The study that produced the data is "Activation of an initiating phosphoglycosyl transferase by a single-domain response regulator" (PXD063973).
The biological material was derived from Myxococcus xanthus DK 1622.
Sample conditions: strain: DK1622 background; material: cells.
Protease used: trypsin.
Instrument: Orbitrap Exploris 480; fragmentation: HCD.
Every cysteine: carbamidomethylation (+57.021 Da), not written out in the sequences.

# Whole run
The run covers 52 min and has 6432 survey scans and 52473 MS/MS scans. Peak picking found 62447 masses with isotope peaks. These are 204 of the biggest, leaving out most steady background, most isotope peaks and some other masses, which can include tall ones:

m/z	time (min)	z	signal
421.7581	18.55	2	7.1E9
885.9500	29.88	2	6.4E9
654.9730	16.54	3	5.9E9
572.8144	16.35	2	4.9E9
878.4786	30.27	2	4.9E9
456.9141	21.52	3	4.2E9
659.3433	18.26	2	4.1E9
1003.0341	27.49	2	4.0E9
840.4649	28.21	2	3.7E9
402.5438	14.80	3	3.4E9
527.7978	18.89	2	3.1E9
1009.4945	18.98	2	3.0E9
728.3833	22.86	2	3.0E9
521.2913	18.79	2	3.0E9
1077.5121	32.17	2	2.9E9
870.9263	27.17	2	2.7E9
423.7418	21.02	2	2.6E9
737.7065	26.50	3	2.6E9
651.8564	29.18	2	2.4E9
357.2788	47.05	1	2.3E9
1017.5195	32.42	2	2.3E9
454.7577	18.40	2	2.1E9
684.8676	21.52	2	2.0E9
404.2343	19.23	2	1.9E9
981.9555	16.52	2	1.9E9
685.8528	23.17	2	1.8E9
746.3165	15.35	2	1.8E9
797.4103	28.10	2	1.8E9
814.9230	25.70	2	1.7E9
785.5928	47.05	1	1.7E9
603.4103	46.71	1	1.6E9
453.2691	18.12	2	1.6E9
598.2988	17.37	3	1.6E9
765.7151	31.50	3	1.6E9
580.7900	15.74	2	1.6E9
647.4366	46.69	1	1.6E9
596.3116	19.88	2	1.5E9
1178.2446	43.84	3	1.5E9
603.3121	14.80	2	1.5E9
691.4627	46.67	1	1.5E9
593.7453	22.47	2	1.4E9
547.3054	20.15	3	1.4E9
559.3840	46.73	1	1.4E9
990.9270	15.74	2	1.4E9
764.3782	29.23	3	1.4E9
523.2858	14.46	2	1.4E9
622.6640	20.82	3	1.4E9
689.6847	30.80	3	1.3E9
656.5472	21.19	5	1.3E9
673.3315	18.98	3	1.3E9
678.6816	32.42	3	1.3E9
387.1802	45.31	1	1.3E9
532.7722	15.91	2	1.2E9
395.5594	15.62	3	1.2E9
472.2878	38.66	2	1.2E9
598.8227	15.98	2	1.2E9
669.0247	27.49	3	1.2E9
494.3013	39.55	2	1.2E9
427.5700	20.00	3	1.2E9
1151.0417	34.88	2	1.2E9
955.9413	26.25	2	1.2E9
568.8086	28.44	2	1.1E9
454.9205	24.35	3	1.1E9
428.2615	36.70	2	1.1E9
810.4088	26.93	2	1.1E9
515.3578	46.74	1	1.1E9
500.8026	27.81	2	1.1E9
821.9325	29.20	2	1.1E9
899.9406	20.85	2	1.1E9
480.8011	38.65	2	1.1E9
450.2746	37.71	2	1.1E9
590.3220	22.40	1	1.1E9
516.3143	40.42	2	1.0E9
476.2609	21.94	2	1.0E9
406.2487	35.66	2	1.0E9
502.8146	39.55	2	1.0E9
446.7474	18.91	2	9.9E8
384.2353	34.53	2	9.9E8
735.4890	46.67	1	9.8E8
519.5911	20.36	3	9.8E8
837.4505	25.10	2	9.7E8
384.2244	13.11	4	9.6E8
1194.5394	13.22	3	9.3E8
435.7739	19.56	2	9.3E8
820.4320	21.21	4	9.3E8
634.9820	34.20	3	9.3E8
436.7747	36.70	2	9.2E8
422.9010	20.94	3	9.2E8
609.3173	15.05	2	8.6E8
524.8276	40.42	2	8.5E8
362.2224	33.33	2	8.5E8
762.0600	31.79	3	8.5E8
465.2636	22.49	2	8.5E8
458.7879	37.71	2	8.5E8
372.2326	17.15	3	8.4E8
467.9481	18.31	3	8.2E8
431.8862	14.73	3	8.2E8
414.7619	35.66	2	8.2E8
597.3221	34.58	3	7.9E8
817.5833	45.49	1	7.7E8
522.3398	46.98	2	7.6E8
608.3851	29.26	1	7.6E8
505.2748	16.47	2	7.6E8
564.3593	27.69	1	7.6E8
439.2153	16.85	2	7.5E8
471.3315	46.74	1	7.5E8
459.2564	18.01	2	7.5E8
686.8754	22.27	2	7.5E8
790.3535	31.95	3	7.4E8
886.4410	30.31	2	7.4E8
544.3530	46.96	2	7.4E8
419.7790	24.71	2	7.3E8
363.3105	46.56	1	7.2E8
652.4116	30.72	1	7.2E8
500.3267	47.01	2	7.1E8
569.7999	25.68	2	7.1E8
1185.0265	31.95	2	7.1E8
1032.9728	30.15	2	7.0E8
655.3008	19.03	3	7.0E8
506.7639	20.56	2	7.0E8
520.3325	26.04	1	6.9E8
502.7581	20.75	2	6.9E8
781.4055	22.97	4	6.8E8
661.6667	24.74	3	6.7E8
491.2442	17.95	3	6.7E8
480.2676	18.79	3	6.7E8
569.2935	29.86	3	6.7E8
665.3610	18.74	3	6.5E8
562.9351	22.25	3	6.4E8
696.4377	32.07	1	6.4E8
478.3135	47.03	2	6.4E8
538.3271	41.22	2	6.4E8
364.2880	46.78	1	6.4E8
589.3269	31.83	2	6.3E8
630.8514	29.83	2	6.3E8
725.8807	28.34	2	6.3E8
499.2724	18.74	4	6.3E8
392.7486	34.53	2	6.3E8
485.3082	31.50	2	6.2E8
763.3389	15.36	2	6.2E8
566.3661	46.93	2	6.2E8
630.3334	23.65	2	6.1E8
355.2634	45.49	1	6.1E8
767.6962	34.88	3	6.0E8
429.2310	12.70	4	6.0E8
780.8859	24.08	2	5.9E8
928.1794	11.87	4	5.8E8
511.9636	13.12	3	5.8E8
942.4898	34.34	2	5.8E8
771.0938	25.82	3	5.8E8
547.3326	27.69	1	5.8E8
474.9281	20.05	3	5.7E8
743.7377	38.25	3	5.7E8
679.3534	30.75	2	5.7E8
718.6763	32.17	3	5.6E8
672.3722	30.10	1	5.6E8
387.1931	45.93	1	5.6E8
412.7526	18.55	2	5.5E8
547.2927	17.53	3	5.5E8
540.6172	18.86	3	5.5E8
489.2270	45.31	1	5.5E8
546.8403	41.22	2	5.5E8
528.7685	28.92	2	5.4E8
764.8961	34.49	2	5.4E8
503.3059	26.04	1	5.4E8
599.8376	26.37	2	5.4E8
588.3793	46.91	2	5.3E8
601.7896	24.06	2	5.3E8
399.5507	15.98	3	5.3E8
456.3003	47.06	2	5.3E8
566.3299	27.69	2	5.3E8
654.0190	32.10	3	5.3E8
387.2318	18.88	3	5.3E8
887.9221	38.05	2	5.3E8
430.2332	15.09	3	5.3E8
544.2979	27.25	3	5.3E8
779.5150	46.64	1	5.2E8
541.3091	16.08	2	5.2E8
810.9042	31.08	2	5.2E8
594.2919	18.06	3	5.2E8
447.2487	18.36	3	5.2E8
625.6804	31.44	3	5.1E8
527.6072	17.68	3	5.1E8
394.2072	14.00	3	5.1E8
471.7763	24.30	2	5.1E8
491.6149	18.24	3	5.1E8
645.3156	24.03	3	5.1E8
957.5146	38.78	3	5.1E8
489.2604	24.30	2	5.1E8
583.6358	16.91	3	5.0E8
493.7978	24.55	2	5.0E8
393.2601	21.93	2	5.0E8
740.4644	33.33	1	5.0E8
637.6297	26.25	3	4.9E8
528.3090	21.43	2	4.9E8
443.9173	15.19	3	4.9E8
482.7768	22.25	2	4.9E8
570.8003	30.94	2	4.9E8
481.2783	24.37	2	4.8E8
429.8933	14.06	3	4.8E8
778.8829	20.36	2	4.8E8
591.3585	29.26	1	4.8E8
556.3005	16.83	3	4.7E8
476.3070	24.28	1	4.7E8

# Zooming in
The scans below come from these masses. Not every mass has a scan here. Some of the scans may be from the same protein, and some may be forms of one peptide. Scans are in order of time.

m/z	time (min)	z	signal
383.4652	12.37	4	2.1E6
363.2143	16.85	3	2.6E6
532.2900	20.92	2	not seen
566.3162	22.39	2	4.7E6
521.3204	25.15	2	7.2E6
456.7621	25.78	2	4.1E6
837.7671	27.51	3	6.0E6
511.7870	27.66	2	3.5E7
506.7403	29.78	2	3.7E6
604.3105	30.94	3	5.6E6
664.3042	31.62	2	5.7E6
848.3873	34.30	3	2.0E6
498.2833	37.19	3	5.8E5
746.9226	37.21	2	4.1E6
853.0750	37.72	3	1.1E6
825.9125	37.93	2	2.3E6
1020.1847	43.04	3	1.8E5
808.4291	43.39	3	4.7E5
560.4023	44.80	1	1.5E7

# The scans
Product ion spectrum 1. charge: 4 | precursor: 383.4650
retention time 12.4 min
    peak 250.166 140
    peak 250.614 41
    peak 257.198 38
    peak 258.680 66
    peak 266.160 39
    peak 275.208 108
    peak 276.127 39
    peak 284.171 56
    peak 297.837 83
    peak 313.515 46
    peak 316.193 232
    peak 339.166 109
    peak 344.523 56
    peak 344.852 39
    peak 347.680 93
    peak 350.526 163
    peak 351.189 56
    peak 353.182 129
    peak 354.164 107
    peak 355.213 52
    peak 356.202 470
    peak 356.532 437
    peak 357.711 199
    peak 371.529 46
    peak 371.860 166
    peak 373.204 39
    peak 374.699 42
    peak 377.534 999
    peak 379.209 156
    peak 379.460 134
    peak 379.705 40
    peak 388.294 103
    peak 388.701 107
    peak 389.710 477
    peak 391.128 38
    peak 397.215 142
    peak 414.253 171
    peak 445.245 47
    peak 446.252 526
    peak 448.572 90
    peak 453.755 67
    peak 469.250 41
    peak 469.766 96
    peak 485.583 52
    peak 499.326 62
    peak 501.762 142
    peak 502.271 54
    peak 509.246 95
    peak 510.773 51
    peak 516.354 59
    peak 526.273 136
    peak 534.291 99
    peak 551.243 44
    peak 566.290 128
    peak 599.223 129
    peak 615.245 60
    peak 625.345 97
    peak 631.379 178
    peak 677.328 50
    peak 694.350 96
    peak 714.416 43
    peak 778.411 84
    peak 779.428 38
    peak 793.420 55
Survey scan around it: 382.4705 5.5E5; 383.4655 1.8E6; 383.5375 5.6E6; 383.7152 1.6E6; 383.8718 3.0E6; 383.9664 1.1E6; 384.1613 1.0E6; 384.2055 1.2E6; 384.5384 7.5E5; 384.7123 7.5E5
Matched peaks: 284.17 [y2], 355.21 [y3], 469.25 [y4], 526.27 [y5], 625.35 [y6], 694.35 [b6], 347.68 [b6 2+], 793.42 [b7], 397.22 [b7 2+], 453.76 [b8 2+], 266.16 [y2-H2O], 509.25 [y5-NH3], 677.33 [b6-NH3], 339.17 [b6-NH3 2+], 388.70 [b7-NH3 2+], 445.25 [b8-NH3 2+], 379.21 [parent-NH3 4+], 379.46 [parent-NH3 4+ iso1]
Call: KGEIEHVIVGNAHK (0.99)
Protein: GTPase HflX (hflX, Q1DCL0)

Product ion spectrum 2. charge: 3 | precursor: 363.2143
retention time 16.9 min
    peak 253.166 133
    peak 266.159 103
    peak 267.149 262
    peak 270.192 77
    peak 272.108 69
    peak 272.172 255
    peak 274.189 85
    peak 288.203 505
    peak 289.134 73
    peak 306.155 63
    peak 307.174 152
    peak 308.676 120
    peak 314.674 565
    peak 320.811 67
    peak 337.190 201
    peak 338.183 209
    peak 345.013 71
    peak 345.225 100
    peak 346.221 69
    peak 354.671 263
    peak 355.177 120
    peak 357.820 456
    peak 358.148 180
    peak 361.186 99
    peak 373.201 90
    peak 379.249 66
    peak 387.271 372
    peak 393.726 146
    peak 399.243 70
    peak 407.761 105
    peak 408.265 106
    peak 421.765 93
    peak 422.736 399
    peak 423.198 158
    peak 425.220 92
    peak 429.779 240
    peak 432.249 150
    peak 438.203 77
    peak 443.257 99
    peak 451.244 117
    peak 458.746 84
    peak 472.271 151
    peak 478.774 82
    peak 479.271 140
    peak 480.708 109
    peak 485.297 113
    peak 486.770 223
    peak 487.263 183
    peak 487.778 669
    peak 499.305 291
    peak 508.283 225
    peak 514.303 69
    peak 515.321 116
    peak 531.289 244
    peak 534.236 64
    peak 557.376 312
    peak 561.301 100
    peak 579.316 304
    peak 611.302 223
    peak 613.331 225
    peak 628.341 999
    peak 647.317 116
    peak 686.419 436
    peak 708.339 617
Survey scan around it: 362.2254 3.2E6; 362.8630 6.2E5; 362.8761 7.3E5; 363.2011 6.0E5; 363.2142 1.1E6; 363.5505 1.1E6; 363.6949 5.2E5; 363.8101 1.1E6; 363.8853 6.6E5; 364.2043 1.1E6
Matched peaks: 288.20 [y2], 387.27 [y3], 557.38 [y5], 686.42 [y6], 407.76 [y7 2+], 487.78 [y8 2+], 270.19 [y2-H2O], 399.24 [y7-NH3 2+], 478.77 [y8-H2O 2+], 408.27 [y7 2+ iso1]
Call: LCKEGLVLR (0.99)
Protein: Uncharacterized protein (MXAN_5989, Q1CZP9)

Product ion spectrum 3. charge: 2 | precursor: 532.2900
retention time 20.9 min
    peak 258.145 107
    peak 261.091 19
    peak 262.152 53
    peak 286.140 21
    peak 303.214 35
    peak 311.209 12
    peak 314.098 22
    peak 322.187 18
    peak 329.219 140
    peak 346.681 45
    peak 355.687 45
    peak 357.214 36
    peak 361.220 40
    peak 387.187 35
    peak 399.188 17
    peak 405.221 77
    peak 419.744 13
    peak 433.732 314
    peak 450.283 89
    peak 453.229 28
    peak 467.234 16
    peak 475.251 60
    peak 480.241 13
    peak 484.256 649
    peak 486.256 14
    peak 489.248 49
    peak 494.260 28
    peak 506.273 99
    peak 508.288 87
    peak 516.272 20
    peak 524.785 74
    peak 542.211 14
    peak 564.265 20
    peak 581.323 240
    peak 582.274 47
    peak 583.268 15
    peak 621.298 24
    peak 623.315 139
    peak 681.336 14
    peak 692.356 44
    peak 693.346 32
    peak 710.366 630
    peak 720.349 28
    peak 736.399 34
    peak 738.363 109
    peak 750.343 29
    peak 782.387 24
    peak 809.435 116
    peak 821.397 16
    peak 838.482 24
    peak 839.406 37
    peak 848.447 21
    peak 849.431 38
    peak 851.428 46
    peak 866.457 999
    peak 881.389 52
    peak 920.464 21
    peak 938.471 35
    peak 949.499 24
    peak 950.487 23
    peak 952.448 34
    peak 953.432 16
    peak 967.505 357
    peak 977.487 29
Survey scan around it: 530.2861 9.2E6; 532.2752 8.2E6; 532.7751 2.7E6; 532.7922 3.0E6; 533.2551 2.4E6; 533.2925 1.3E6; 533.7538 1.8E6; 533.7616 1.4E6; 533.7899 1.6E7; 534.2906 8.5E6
Matched peaks: none made
Call: none found

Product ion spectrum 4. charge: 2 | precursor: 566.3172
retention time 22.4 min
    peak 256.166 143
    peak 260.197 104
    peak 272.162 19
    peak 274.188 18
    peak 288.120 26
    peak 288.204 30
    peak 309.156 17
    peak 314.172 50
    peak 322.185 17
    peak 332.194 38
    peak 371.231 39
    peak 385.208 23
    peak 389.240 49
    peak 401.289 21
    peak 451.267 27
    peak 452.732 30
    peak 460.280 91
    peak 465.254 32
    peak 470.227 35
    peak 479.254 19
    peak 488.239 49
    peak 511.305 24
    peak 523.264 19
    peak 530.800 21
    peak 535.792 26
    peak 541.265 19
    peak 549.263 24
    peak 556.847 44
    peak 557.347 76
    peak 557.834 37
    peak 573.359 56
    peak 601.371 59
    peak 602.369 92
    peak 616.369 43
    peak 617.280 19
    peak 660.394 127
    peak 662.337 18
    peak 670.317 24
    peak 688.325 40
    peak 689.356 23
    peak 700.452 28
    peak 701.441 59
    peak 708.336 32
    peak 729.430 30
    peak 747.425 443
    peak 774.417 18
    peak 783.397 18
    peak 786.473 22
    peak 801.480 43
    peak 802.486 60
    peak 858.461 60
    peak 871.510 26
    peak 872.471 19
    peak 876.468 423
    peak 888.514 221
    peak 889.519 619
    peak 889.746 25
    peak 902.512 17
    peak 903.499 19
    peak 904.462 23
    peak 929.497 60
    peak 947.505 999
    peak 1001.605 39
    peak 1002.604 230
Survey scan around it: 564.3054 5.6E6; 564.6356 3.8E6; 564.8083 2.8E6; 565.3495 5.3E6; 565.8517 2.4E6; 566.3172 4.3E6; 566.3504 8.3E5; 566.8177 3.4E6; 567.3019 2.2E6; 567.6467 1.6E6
Matched peaks: 260.20 [y2], 389.24 [y3], 460.28 [y4], 573.36 [y5], 660.39 [y6], 747.43 [y7], 876.47 [y8], 947.51 [y9], 530.80 [y10 2+], 256.17 [b3], 385.21 [b4], 371.23 [y3-H2O], 322.19 [y6-NH3 2+], 858.46 [y8-H2O], 929.50 [y9-H2O], 465.25 [y9-H2O 2+], 541.27 [b6-H2O], 272.16 [int SLA], 288.12 [int AES], 314.17 [int LAE]
Call: ALAESSLAELK (0.99)
Protein: GTPase HflX (hflX, Q1DCL0)
Further peaks fit a co-eluting peptide: KISTVAELIR (2+, m/z 565.35): 288.20 [y2], 401.29 [y3], 601.37 [y5], 801.48 [y7], 888.51 [y8], 1001.61 [y9]

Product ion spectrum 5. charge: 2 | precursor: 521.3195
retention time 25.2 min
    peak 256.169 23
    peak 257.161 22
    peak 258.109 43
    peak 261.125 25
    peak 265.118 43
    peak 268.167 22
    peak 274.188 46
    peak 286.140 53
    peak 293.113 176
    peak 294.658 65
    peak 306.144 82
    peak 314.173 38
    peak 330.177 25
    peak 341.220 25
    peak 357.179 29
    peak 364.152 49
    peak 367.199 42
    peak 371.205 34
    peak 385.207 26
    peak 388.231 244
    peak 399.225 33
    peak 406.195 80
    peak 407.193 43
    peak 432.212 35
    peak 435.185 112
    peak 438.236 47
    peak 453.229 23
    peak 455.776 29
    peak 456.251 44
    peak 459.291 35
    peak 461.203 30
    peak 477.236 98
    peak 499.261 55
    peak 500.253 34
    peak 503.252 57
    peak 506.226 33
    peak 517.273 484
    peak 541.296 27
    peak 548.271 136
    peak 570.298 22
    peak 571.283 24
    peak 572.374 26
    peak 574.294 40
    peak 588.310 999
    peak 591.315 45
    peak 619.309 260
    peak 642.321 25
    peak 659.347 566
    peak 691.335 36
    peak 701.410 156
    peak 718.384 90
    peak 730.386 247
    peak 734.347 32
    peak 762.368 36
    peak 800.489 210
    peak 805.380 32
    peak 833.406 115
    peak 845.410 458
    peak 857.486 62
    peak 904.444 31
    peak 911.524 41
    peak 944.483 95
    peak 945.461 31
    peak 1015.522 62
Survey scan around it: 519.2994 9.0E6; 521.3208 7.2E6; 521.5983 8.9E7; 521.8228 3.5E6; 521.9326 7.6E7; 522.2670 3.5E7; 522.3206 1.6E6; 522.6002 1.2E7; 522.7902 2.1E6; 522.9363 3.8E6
Matched peaks: 459.29 [y4], 572.37 [y5], 701.41 [y6], 800.49 [y7], 341.22 [b3], 911.52 [y8-NH3], 455.78 [y8-H2O 2+], 453.23 [b4-NH3]
Call: LQVELAQLK (0.55)
Protein: GTPase HflX (hflX, Q1DCL0), if the peptide is right
Further peaks fit a co-eluting peptide: AAYELAVDAAAENVR (3+, m/z 521.60): 274.19 [y2], 306.14 [b3], 388.23 [y3], 435.19 [b4], 517.27 [y4], 548.27 [b5], 588.31 [y5], 619.31 [b6], 659.35 [y6], 730.39 [y7], 833.41 [b8], 845.41 [y8], 904.44 [b9], 944.48 [y9]

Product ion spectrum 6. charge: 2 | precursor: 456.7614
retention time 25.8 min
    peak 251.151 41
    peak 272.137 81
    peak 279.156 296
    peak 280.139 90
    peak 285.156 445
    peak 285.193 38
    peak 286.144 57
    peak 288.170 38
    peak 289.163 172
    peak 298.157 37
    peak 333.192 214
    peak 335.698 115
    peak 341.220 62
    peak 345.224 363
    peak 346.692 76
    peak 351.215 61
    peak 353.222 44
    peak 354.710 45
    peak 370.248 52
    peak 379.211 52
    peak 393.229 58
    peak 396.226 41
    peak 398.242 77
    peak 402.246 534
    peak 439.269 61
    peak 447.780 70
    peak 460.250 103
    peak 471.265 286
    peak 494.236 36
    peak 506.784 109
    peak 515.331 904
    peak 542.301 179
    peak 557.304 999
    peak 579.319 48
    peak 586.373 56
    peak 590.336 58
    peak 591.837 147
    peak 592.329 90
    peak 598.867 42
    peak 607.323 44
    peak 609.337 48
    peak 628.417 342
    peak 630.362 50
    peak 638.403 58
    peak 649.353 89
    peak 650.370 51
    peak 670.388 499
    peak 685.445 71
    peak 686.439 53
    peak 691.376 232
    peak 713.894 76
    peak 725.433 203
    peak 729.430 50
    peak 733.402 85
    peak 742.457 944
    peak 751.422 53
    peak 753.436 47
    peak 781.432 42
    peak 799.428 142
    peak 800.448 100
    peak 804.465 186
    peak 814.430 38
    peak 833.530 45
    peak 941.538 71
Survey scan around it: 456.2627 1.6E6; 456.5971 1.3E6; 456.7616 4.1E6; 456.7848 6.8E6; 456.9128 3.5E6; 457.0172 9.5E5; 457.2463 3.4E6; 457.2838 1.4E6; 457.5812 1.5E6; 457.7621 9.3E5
Matched peaks: 345.22 [y3], 460.25 [y4], 557.30 [y5], 279.16 [y5 2+], 670.39 [y6], 335.70 [y6 2+], 799.43 [y7]
Call: LELPDIGR (0.99)
Protein: GTPase HflX (hflX, Q1DCL0)

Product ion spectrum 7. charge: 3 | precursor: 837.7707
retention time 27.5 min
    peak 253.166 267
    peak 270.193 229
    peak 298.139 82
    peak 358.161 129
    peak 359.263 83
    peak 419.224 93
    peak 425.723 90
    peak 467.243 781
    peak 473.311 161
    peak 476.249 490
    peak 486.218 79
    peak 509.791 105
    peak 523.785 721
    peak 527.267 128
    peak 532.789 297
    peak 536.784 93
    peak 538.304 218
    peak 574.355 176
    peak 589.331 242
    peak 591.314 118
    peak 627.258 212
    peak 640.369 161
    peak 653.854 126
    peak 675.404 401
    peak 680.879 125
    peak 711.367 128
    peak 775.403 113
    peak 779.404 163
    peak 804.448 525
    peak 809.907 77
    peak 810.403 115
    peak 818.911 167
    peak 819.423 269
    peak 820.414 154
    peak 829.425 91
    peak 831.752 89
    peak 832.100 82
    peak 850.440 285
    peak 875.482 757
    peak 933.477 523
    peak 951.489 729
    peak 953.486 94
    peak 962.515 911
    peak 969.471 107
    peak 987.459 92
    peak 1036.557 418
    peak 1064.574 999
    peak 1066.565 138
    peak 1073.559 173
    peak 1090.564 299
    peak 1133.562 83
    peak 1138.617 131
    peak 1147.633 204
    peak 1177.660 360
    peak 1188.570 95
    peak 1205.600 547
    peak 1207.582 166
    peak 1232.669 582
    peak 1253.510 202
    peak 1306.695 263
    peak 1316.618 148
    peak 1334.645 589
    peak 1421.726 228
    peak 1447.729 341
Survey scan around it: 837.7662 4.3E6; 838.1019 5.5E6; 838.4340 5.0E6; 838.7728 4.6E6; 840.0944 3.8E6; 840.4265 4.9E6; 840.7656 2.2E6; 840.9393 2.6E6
Matched peaks: 359.26 [y3], 473.31 [y4], 574.36 [y5], 675.40 [y6], 804.45 [y7], 875.48 [y8], 962.52 [y9], 1090.56 [y10], 1205.60 [y11], 1334.65 [y12], 1447.73 [y13], 270.19 [b2], 779.40 [b7], 850.44 [b8], 425.72 [b8 2+], 951.49 [b9], 476.25 [b9 2+], 1064.57 [b10], 532.79 [b10 2+], 1177.66 [b11], 589.33 [b11 2+], 1306.70 [b12], 653.85 [b12 2+], 1421.73 [b13], 711.37 [b13 2+], 775.40 [b14 2+], 818.91 [b15 2+], 969.47 [b18 2+], 1133.56 [b21 2+], 536.78 [y10-H2O 2+], 1188.57 [y11-NH3], 253.17 [b2-NH3], 933.48 [b9-H2O], 467.24 [b9-H2O 2+], 523.79 [b10-H2O 2+], 809.91 [b15-H2O 2+], 810.40 [b15-NH3 2+], 832.10 [parent-NH3 3+], 358.16 [int LED], 486.22 [int LEDQ]
Call: IRPPDEAATILEDQSAETTNIVK (0.99)
Protein: FHA domain protein (MXAN_2257, Q1DA45)

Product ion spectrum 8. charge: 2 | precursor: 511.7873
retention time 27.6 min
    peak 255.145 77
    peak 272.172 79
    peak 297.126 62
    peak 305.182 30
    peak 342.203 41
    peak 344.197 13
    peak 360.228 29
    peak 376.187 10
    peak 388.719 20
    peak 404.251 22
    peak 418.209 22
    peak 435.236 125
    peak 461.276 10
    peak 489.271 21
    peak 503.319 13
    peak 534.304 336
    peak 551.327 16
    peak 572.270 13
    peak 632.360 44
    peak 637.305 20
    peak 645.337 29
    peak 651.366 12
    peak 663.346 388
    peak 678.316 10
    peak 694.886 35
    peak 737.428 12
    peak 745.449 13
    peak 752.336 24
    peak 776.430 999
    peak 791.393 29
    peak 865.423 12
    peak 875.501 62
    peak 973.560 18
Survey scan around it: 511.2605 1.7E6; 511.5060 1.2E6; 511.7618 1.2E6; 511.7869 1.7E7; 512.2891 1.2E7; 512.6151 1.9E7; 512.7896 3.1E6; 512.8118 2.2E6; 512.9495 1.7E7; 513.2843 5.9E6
Matched peaks: 272.17 [y2], 435.24 [y3], 534.30 [y4], 663.35 [y5], 776.43 [y6], 388.72 [y6 2+], 875.50 [y7], 360.23 [b3], 489.27 [b4], 255.15 [y2-NH3], 418.21 [y3-NH3], 645.34 [y5-H2O], 461.28 [a4], 342.20 [int VLE]
Call: FVLEVYPR (0.99)
Protein: Uncharacterized protein (MXAN_5989, Q1CZP9)
Further peaks fit a co-eluting peptide: FSAEKDLIEVVASK (3+, m/z 512.61): 305.18 [y3], 404.25 [y4], 503.32 [y5], 632.36 [y6], 745.45 [y7], 791.39 [b7], 973.56 [y9]

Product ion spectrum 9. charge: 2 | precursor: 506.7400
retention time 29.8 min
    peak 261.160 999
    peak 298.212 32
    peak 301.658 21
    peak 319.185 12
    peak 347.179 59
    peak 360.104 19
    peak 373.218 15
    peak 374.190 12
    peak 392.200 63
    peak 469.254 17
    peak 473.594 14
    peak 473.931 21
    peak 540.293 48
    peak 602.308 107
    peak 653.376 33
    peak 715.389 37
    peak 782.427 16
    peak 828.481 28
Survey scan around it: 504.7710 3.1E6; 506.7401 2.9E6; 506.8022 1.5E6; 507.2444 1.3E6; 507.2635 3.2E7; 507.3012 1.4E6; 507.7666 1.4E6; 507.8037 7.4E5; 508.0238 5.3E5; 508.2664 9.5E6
Matched peaks: 469.25 [y3], 540.29 [y4], 653.38 [y5], 782.43 [y6], 360.10 [b3]
Call: DDELAFFR (0.90)
Protein: Uncharacterized protein (MXAN_5989, Q1CZP9)

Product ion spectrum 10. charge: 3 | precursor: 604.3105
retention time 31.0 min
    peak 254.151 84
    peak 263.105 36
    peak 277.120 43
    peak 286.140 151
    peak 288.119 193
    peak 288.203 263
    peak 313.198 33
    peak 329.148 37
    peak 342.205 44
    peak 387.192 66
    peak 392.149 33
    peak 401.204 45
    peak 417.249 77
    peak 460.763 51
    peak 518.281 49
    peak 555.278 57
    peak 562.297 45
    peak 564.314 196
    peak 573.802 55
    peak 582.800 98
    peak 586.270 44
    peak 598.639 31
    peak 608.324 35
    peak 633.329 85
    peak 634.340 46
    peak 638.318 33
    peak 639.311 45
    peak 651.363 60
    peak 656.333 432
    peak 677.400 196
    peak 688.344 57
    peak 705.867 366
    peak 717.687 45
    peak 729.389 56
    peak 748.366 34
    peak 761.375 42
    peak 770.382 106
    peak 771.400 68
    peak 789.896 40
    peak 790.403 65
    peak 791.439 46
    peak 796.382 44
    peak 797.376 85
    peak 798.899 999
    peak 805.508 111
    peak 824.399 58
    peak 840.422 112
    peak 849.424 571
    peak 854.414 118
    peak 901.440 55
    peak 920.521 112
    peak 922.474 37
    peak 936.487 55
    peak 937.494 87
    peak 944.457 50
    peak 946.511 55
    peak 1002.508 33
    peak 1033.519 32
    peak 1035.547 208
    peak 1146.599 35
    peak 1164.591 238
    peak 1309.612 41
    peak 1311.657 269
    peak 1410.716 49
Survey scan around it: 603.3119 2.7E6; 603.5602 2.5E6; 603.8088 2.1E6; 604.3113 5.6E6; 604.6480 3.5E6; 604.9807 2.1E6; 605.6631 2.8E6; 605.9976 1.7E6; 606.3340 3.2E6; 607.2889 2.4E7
Matched peaks: 288.20 [y2], 417.25 [y3], 564.31 [y4], 677.40 [y5], 920.52 [y7], 460.76 [y7 2+], 1035.55 [y8], 518.28 [y8 2+], 1164.59 [y9], 582.80 [y9 2+], 1311.66 [y10], 656.33 [y10 2+], 1410.72 [y11], 705.87 [y11 2+], 770.38 [y12 2+], 798.90 [y13 2+], 849.42 [y14 2+], 401.20 [b4], 789.90 [y13-H2O 2+], 840.42 [y14-H2O 2+], 254.15 [b3-H2O], 598.64 [parent-NH3 3+], 277.12 [int FE], 286.14 [int GEV], 288.12 [int TGE], 392.15 [int FED], 790.40 [y13-H2O 2+ iso1]
Call: LTGEVFEDDKLFELR (0.99)
Protein: Uncharacterized protein (MXAN_3513, Q1D6L6)
Further peaks fit a co-eluting peptide: VGRPGPSLGDVCTLVMHAASASAR (4+, m/z 603.06): 313.20 [b3], 562.30 [y6], 633.33 [y7], 651.36 [b7], 936.49 [b10]

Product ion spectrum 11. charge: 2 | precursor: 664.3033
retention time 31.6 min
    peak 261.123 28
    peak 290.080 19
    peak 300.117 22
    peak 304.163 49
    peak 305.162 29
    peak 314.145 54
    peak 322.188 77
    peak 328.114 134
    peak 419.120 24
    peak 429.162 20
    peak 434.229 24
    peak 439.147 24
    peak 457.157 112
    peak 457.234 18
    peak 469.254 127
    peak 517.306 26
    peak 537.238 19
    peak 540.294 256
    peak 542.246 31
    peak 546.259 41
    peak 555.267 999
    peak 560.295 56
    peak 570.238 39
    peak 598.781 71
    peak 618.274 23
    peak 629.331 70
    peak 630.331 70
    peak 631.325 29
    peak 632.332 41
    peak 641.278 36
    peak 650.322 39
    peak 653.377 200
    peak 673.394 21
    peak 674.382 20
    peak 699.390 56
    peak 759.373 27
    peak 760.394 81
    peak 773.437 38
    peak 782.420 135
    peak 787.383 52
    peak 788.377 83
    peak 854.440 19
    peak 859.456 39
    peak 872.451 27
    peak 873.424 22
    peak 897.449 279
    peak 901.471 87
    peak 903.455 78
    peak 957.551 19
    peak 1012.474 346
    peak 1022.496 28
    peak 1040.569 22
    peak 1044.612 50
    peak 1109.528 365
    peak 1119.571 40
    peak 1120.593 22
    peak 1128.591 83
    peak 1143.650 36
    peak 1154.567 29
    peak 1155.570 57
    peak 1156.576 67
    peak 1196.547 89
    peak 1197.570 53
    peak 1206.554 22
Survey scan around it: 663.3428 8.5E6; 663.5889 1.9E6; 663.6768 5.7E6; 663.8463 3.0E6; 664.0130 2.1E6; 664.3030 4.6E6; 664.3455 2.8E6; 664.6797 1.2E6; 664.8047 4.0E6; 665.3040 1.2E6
Relative to scan 9, this peptide measures about 315.13 Da heavier. Recurring here: scan 9's y3, y4, y5 and y6.
Matched peaks: 322.19 [y2], 469.25 [y3], 540.29 [y4], 653.38 [y5], 782.42 [y6], 897.45 [y7], 1012.47 [y8], 1109.53 [y9], 555.27 [y9 2+], 1196.55 [y10], 598.78 [y10 2+], 305.16 [y2-NH3], 546.26 [y9-H2O 2+], 300.12 [int SPD], 328.11 [int PDD], 457.16 [int PDDE], 570.24 [int PDDEL], 641.28 [int PDDELA]
Call: MSPDDELAFFR (0.99)
Protein: Uncharacterized protein (MXAN_5989, Q1CZP9)

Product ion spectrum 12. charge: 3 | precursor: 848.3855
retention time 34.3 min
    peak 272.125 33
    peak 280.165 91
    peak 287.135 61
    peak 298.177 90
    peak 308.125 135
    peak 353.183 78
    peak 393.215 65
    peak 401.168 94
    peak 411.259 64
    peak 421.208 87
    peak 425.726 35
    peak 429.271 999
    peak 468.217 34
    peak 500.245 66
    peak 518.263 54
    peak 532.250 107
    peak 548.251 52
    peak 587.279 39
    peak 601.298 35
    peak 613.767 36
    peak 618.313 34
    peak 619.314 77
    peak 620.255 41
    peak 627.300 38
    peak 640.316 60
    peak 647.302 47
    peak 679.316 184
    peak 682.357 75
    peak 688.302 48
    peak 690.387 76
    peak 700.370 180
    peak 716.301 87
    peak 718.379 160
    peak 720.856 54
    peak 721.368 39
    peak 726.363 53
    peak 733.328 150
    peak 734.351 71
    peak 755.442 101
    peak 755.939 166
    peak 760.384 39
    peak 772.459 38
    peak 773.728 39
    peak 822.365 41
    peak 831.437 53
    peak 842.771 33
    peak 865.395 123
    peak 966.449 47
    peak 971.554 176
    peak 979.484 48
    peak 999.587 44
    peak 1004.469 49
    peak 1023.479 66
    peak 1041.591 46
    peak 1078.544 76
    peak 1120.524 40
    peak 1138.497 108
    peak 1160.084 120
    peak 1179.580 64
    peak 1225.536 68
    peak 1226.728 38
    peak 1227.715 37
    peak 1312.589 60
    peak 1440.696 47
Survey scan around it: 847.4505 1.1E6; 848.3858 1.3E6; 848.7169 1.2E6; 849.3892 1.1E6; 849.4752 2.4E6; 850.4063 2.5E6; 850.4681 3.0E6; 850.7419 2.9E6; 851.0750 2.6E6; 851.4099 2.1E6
Matched peaks: 532.25 [y4], 679.32 [y5], 865.40 [y6], 966.45 [y7], 1023.48 [y8], 1138.50 [y9], 1225.54 [y10], 272.13 [b3], 401.17 [b4], 647.30 [b6], 760.38 [b7], 1004.47 [b9], 287.14 [y2-NH3], 619.31 [a6]
Call: VGDEVFIEDLNSSN[Deamidated]GTWFNNER (0.90)
Protein: FHA domain protein (MXAN_2257, Q1DA45)

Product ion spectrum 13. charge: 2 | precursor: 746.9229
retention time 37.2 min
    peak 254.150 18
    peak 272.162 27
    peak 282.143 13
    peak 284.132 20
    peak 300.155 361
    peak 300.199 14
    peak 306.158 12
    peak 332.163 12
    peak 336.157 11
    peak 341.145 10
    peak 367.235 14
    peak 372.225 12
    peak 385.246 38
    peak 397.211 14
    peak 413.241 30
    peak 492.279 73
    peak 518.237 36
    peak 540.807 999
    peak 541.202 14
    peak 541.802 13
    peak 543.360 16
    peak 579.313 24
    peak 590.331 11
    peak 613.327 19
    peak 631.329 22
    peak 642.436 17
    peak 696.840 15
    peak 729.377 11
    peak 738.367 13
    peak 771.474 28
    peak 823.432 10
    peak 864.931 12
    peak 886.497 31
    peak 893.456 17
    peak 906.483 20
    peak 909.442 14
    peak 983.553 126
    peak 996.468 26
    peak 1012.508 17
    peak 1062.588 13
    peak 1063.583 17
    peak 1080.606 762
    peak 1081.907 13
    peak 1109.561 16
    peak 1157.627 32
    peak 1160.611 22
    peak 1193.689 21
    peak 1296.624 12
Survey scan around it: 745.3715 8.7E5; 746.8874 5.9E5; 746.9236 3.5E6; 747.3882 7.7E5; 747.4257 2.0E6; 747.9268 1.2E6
Matched peaks: 543.36 [y5], 642.44 [y6], 771.47 [y7], 886.50 [y8], 983.55 [y9], 492.28 [y9 2+], 1080.61 [y10], 540.81 [y10 2+], 1193.69 [y11], 300.16 [b3], 413.24 [b4], 1062.59 [y10-H2O], 1063.58 [y10-NH3], 282.14 [b3-H2O], 272.16 [a3], 385.25 [a4]
Call: ADLLPPDEVAALLR (0.99)
Protein: GTPase HflX (hflX, Q1DCL0)

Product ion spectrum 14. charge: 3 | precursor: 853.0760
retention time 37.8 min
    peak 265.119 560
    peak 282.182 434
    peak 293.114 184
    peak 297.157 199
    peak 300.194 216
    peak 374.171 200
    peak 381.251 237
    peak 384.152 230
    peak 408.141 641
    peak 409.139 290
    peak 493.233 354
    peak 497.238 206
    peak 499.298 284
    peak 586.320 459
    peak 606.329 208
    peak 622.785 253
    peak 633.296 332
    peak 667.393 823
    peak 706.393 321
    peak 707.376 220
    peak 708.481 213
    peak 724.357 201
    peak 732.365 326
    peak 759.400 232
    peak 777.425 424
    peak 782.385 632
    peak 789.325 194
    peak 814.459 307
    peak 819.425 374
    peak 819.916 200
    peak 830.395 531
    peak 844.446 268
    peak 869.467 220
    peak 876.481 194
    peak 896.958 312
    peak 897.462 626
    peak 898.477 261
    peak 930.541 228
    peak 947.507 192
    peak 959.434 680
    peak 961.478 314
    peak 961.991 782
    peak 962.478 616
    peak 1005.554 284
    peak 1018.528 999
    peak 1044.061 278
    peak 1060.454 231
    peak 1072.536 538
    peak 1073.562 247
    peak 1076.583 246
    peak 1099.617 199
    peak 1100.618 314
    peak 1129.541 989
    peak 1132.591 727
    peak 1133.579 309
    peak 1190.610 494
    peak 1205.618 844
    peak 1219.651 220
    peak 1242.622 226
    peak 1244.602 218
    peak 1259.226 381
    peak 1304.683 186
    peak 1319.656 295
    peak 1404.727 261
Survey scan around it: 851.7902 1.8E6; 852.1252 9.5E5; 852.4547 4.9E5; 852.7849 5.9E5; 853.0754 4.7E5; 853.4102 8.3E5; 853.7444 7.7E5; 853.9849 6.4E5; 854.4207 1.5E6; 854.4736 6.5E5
Matched peaks: 586.32 [y6], 830.40 [y8], 959.43 [y9], 1072.54 [y10], 1129.54 [y11], 1242.62 [y12], 789.33 [b8], 1060.45 [b11]
Call: GDVSSDDIAAELAALGIEDEPAEAAK (0.90)
Protein: FHA domain protein (MXAN_2257, Q1DA45)

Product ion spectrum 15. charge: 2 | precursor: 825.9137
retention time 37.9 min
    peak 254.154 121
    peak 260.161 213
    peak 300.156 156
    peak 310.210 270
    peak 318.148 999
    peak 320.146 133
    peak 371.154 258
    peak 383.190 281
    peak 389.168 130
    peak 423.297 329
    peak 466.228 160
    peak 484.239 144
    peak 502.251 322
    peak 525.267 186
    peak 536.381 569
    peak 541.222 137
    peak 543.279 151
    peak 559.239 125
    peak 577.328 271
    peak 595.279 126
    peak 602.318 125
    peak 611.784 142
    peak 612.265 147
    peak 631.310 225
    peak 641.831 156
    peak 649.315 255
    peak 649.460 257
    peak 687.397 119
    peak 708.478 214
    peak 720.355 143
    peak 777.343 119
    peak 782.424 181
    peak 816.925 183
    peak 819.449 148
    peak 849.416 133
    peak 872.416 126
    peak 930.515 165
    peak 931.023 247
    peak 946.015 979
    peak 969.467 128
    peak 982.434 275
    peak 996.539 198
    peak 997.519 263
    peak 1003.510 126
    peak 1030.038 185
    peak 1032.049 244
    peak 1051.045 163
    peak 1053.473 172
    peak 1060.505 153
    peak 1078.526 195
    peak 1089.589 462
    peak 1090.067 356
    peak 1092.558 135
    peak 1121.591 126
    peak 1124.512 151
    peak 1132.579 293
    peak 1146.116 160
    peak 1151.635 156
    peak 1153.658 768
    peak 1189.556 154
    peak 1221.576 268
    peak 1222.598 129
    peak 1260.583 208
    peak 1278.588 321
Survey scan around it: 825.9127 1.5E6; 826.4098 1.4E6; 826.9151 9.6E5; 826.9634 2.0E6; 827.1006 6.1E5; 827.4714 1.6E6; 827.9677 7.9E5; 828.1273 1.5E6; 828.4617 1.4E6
Matched peaks: 260.16 [y3], 389.17 [b4], 502.25 [b5], 649.32 [b6], 720.36 [b7], 1278.59 [b13], 371.15 [b4-H2O], 484.24 [b5-H2O], 631.31 [b6-H2O], 1060.51 [b11-H2O], 1260.58 [b13-H2O]
Call: ADTTLFAEGATEAIGAI (0.99)
Protein: GTPase HflX (hflX, Q1DCL0)

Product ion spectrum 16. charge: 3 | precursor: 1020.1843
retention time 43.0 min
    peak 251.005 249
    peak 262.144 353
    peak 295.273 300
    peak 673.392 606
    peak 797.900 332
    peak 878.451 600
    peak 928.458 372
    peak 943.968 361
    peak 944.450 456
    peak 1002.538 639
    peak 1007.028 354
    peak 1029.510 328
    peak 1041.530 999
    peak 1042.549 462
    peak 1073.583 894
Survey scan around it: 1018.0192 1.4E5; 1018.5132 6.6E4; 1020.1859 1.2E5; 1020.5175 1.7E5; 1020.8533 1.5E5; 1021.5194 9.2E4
Matched peaks: 262.14 [y2], 673.39 [y7], 1002.54 [y10], 1073.58 [y11], 928.46 [b8], 1041.53 [b9], 878.45 [b15 2+], 943.97 [b16 2+]
Call: ANTENLERLPPEDLYMVASELGAAIVDK (0.90)
Protein: Uncharacterized protein (MXAN_5989, Q1CZP9)

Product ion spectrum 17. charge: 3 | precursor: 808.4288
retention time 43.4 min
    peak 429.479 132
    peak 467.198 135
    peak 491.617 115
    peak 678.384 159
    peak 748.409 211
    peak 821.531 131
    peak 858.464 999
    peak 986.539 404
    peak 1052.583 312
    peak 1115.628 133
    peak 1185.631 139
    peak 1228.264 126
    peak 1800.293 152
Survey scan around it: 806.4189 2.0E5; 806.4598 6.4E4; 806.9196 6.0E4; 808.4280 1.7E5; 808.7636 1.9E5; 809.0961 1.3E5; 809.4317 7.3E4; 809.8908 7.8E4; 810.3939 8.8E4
Matched peaks: 858.46 [y8], 986.54 [y10], 1185.63 [y12], 678.38 [b7], 1052.58 [b10]
Call: APAPLEVFVQWAQGAPVAVSTER (0.60)
Protein: FHA domain protein (MXAN_2257, Q1DA45), if the peptide is right

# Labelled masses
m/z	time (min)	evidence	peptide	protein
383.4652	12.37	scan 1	KGEIEHVIVGNAHK	hflX
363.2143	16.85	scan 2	LCKEGLVLR	Uncharacterized protein (Q1CZP9)
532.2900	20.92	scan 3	unlabelled	-
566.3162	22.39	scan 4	ALAESSLAELK	hflX
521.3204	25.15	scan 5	LQVELAQLK (uncertain)	hflX, if the peptide is right
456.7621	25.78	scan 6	LELPDIGR	hflX
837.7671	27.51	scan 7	IRPPDEAATILEDQSAETTNIVK	FHA domain protein (Q1DA45)
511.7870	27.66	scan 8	FVLEVYPR	Uncharacterized protein (Q1CZP9)
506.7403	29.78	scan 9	DDELAFFR	Uncharacterized protein (Q1CZP9)
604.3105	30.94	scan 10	LTGEVFEDDKLFELR	Uncharacterized protein (Q1D6L6)
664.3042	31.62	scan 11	MSPDDELAFFR	Uncharacterized protein (Q1CZP9)
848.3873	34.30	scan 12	VGDEVFIEDLNSSN[Deamidated]GTWFNNER	FHA domain protein (Q1DA45)
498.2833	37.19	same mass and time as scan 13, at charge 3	ADLLPPDEVAALLR	hflX
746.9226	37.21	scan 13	ADLLPPDEVAALLR	hflX
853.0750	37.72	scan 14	GDVSSDDIAAELAALGIEDEPAEAAK	FHA domain protein (Q1DA45)
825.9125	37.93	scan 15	ADTTLFAEGATEAIGAI	hflX
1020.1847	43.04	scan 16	ANTENLERLPPEDLYMVASELGAAIVDK	Uncharacterized protein (Q1CZP9)
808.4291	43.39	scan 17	APAPLEVFVQWAQGAPVAVSTER (uncertain)	FHA domain protein (Q1DA45), if the peptide is right
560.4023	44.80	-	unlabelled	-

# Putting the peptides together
- Scans 1, 4, 6, 13 and 15: 5 peptides of GTPase HflX (hflX, Q1DCL0). These scans cover residues 59-80, 201-211, 499-512 and 534-550 of its 550 residues. Scan 5 may belong here too.
- Scans 2, 8, 9, 11 and 16: 5 peptides of Uncharacterized protein (MXAN_5989, Q1CZP9). These scans cover residues 33-43, 48-55, 66-93 and 183-191 of its 204 residues.
- Scans 7, 12 and 14: 3 peptides of FHA domain protein (MXAN_2257, Q1DA45). These scans cover residues 304-329, 351-373 and 424-445 of its 473 residues. Scan 17 may belong here too.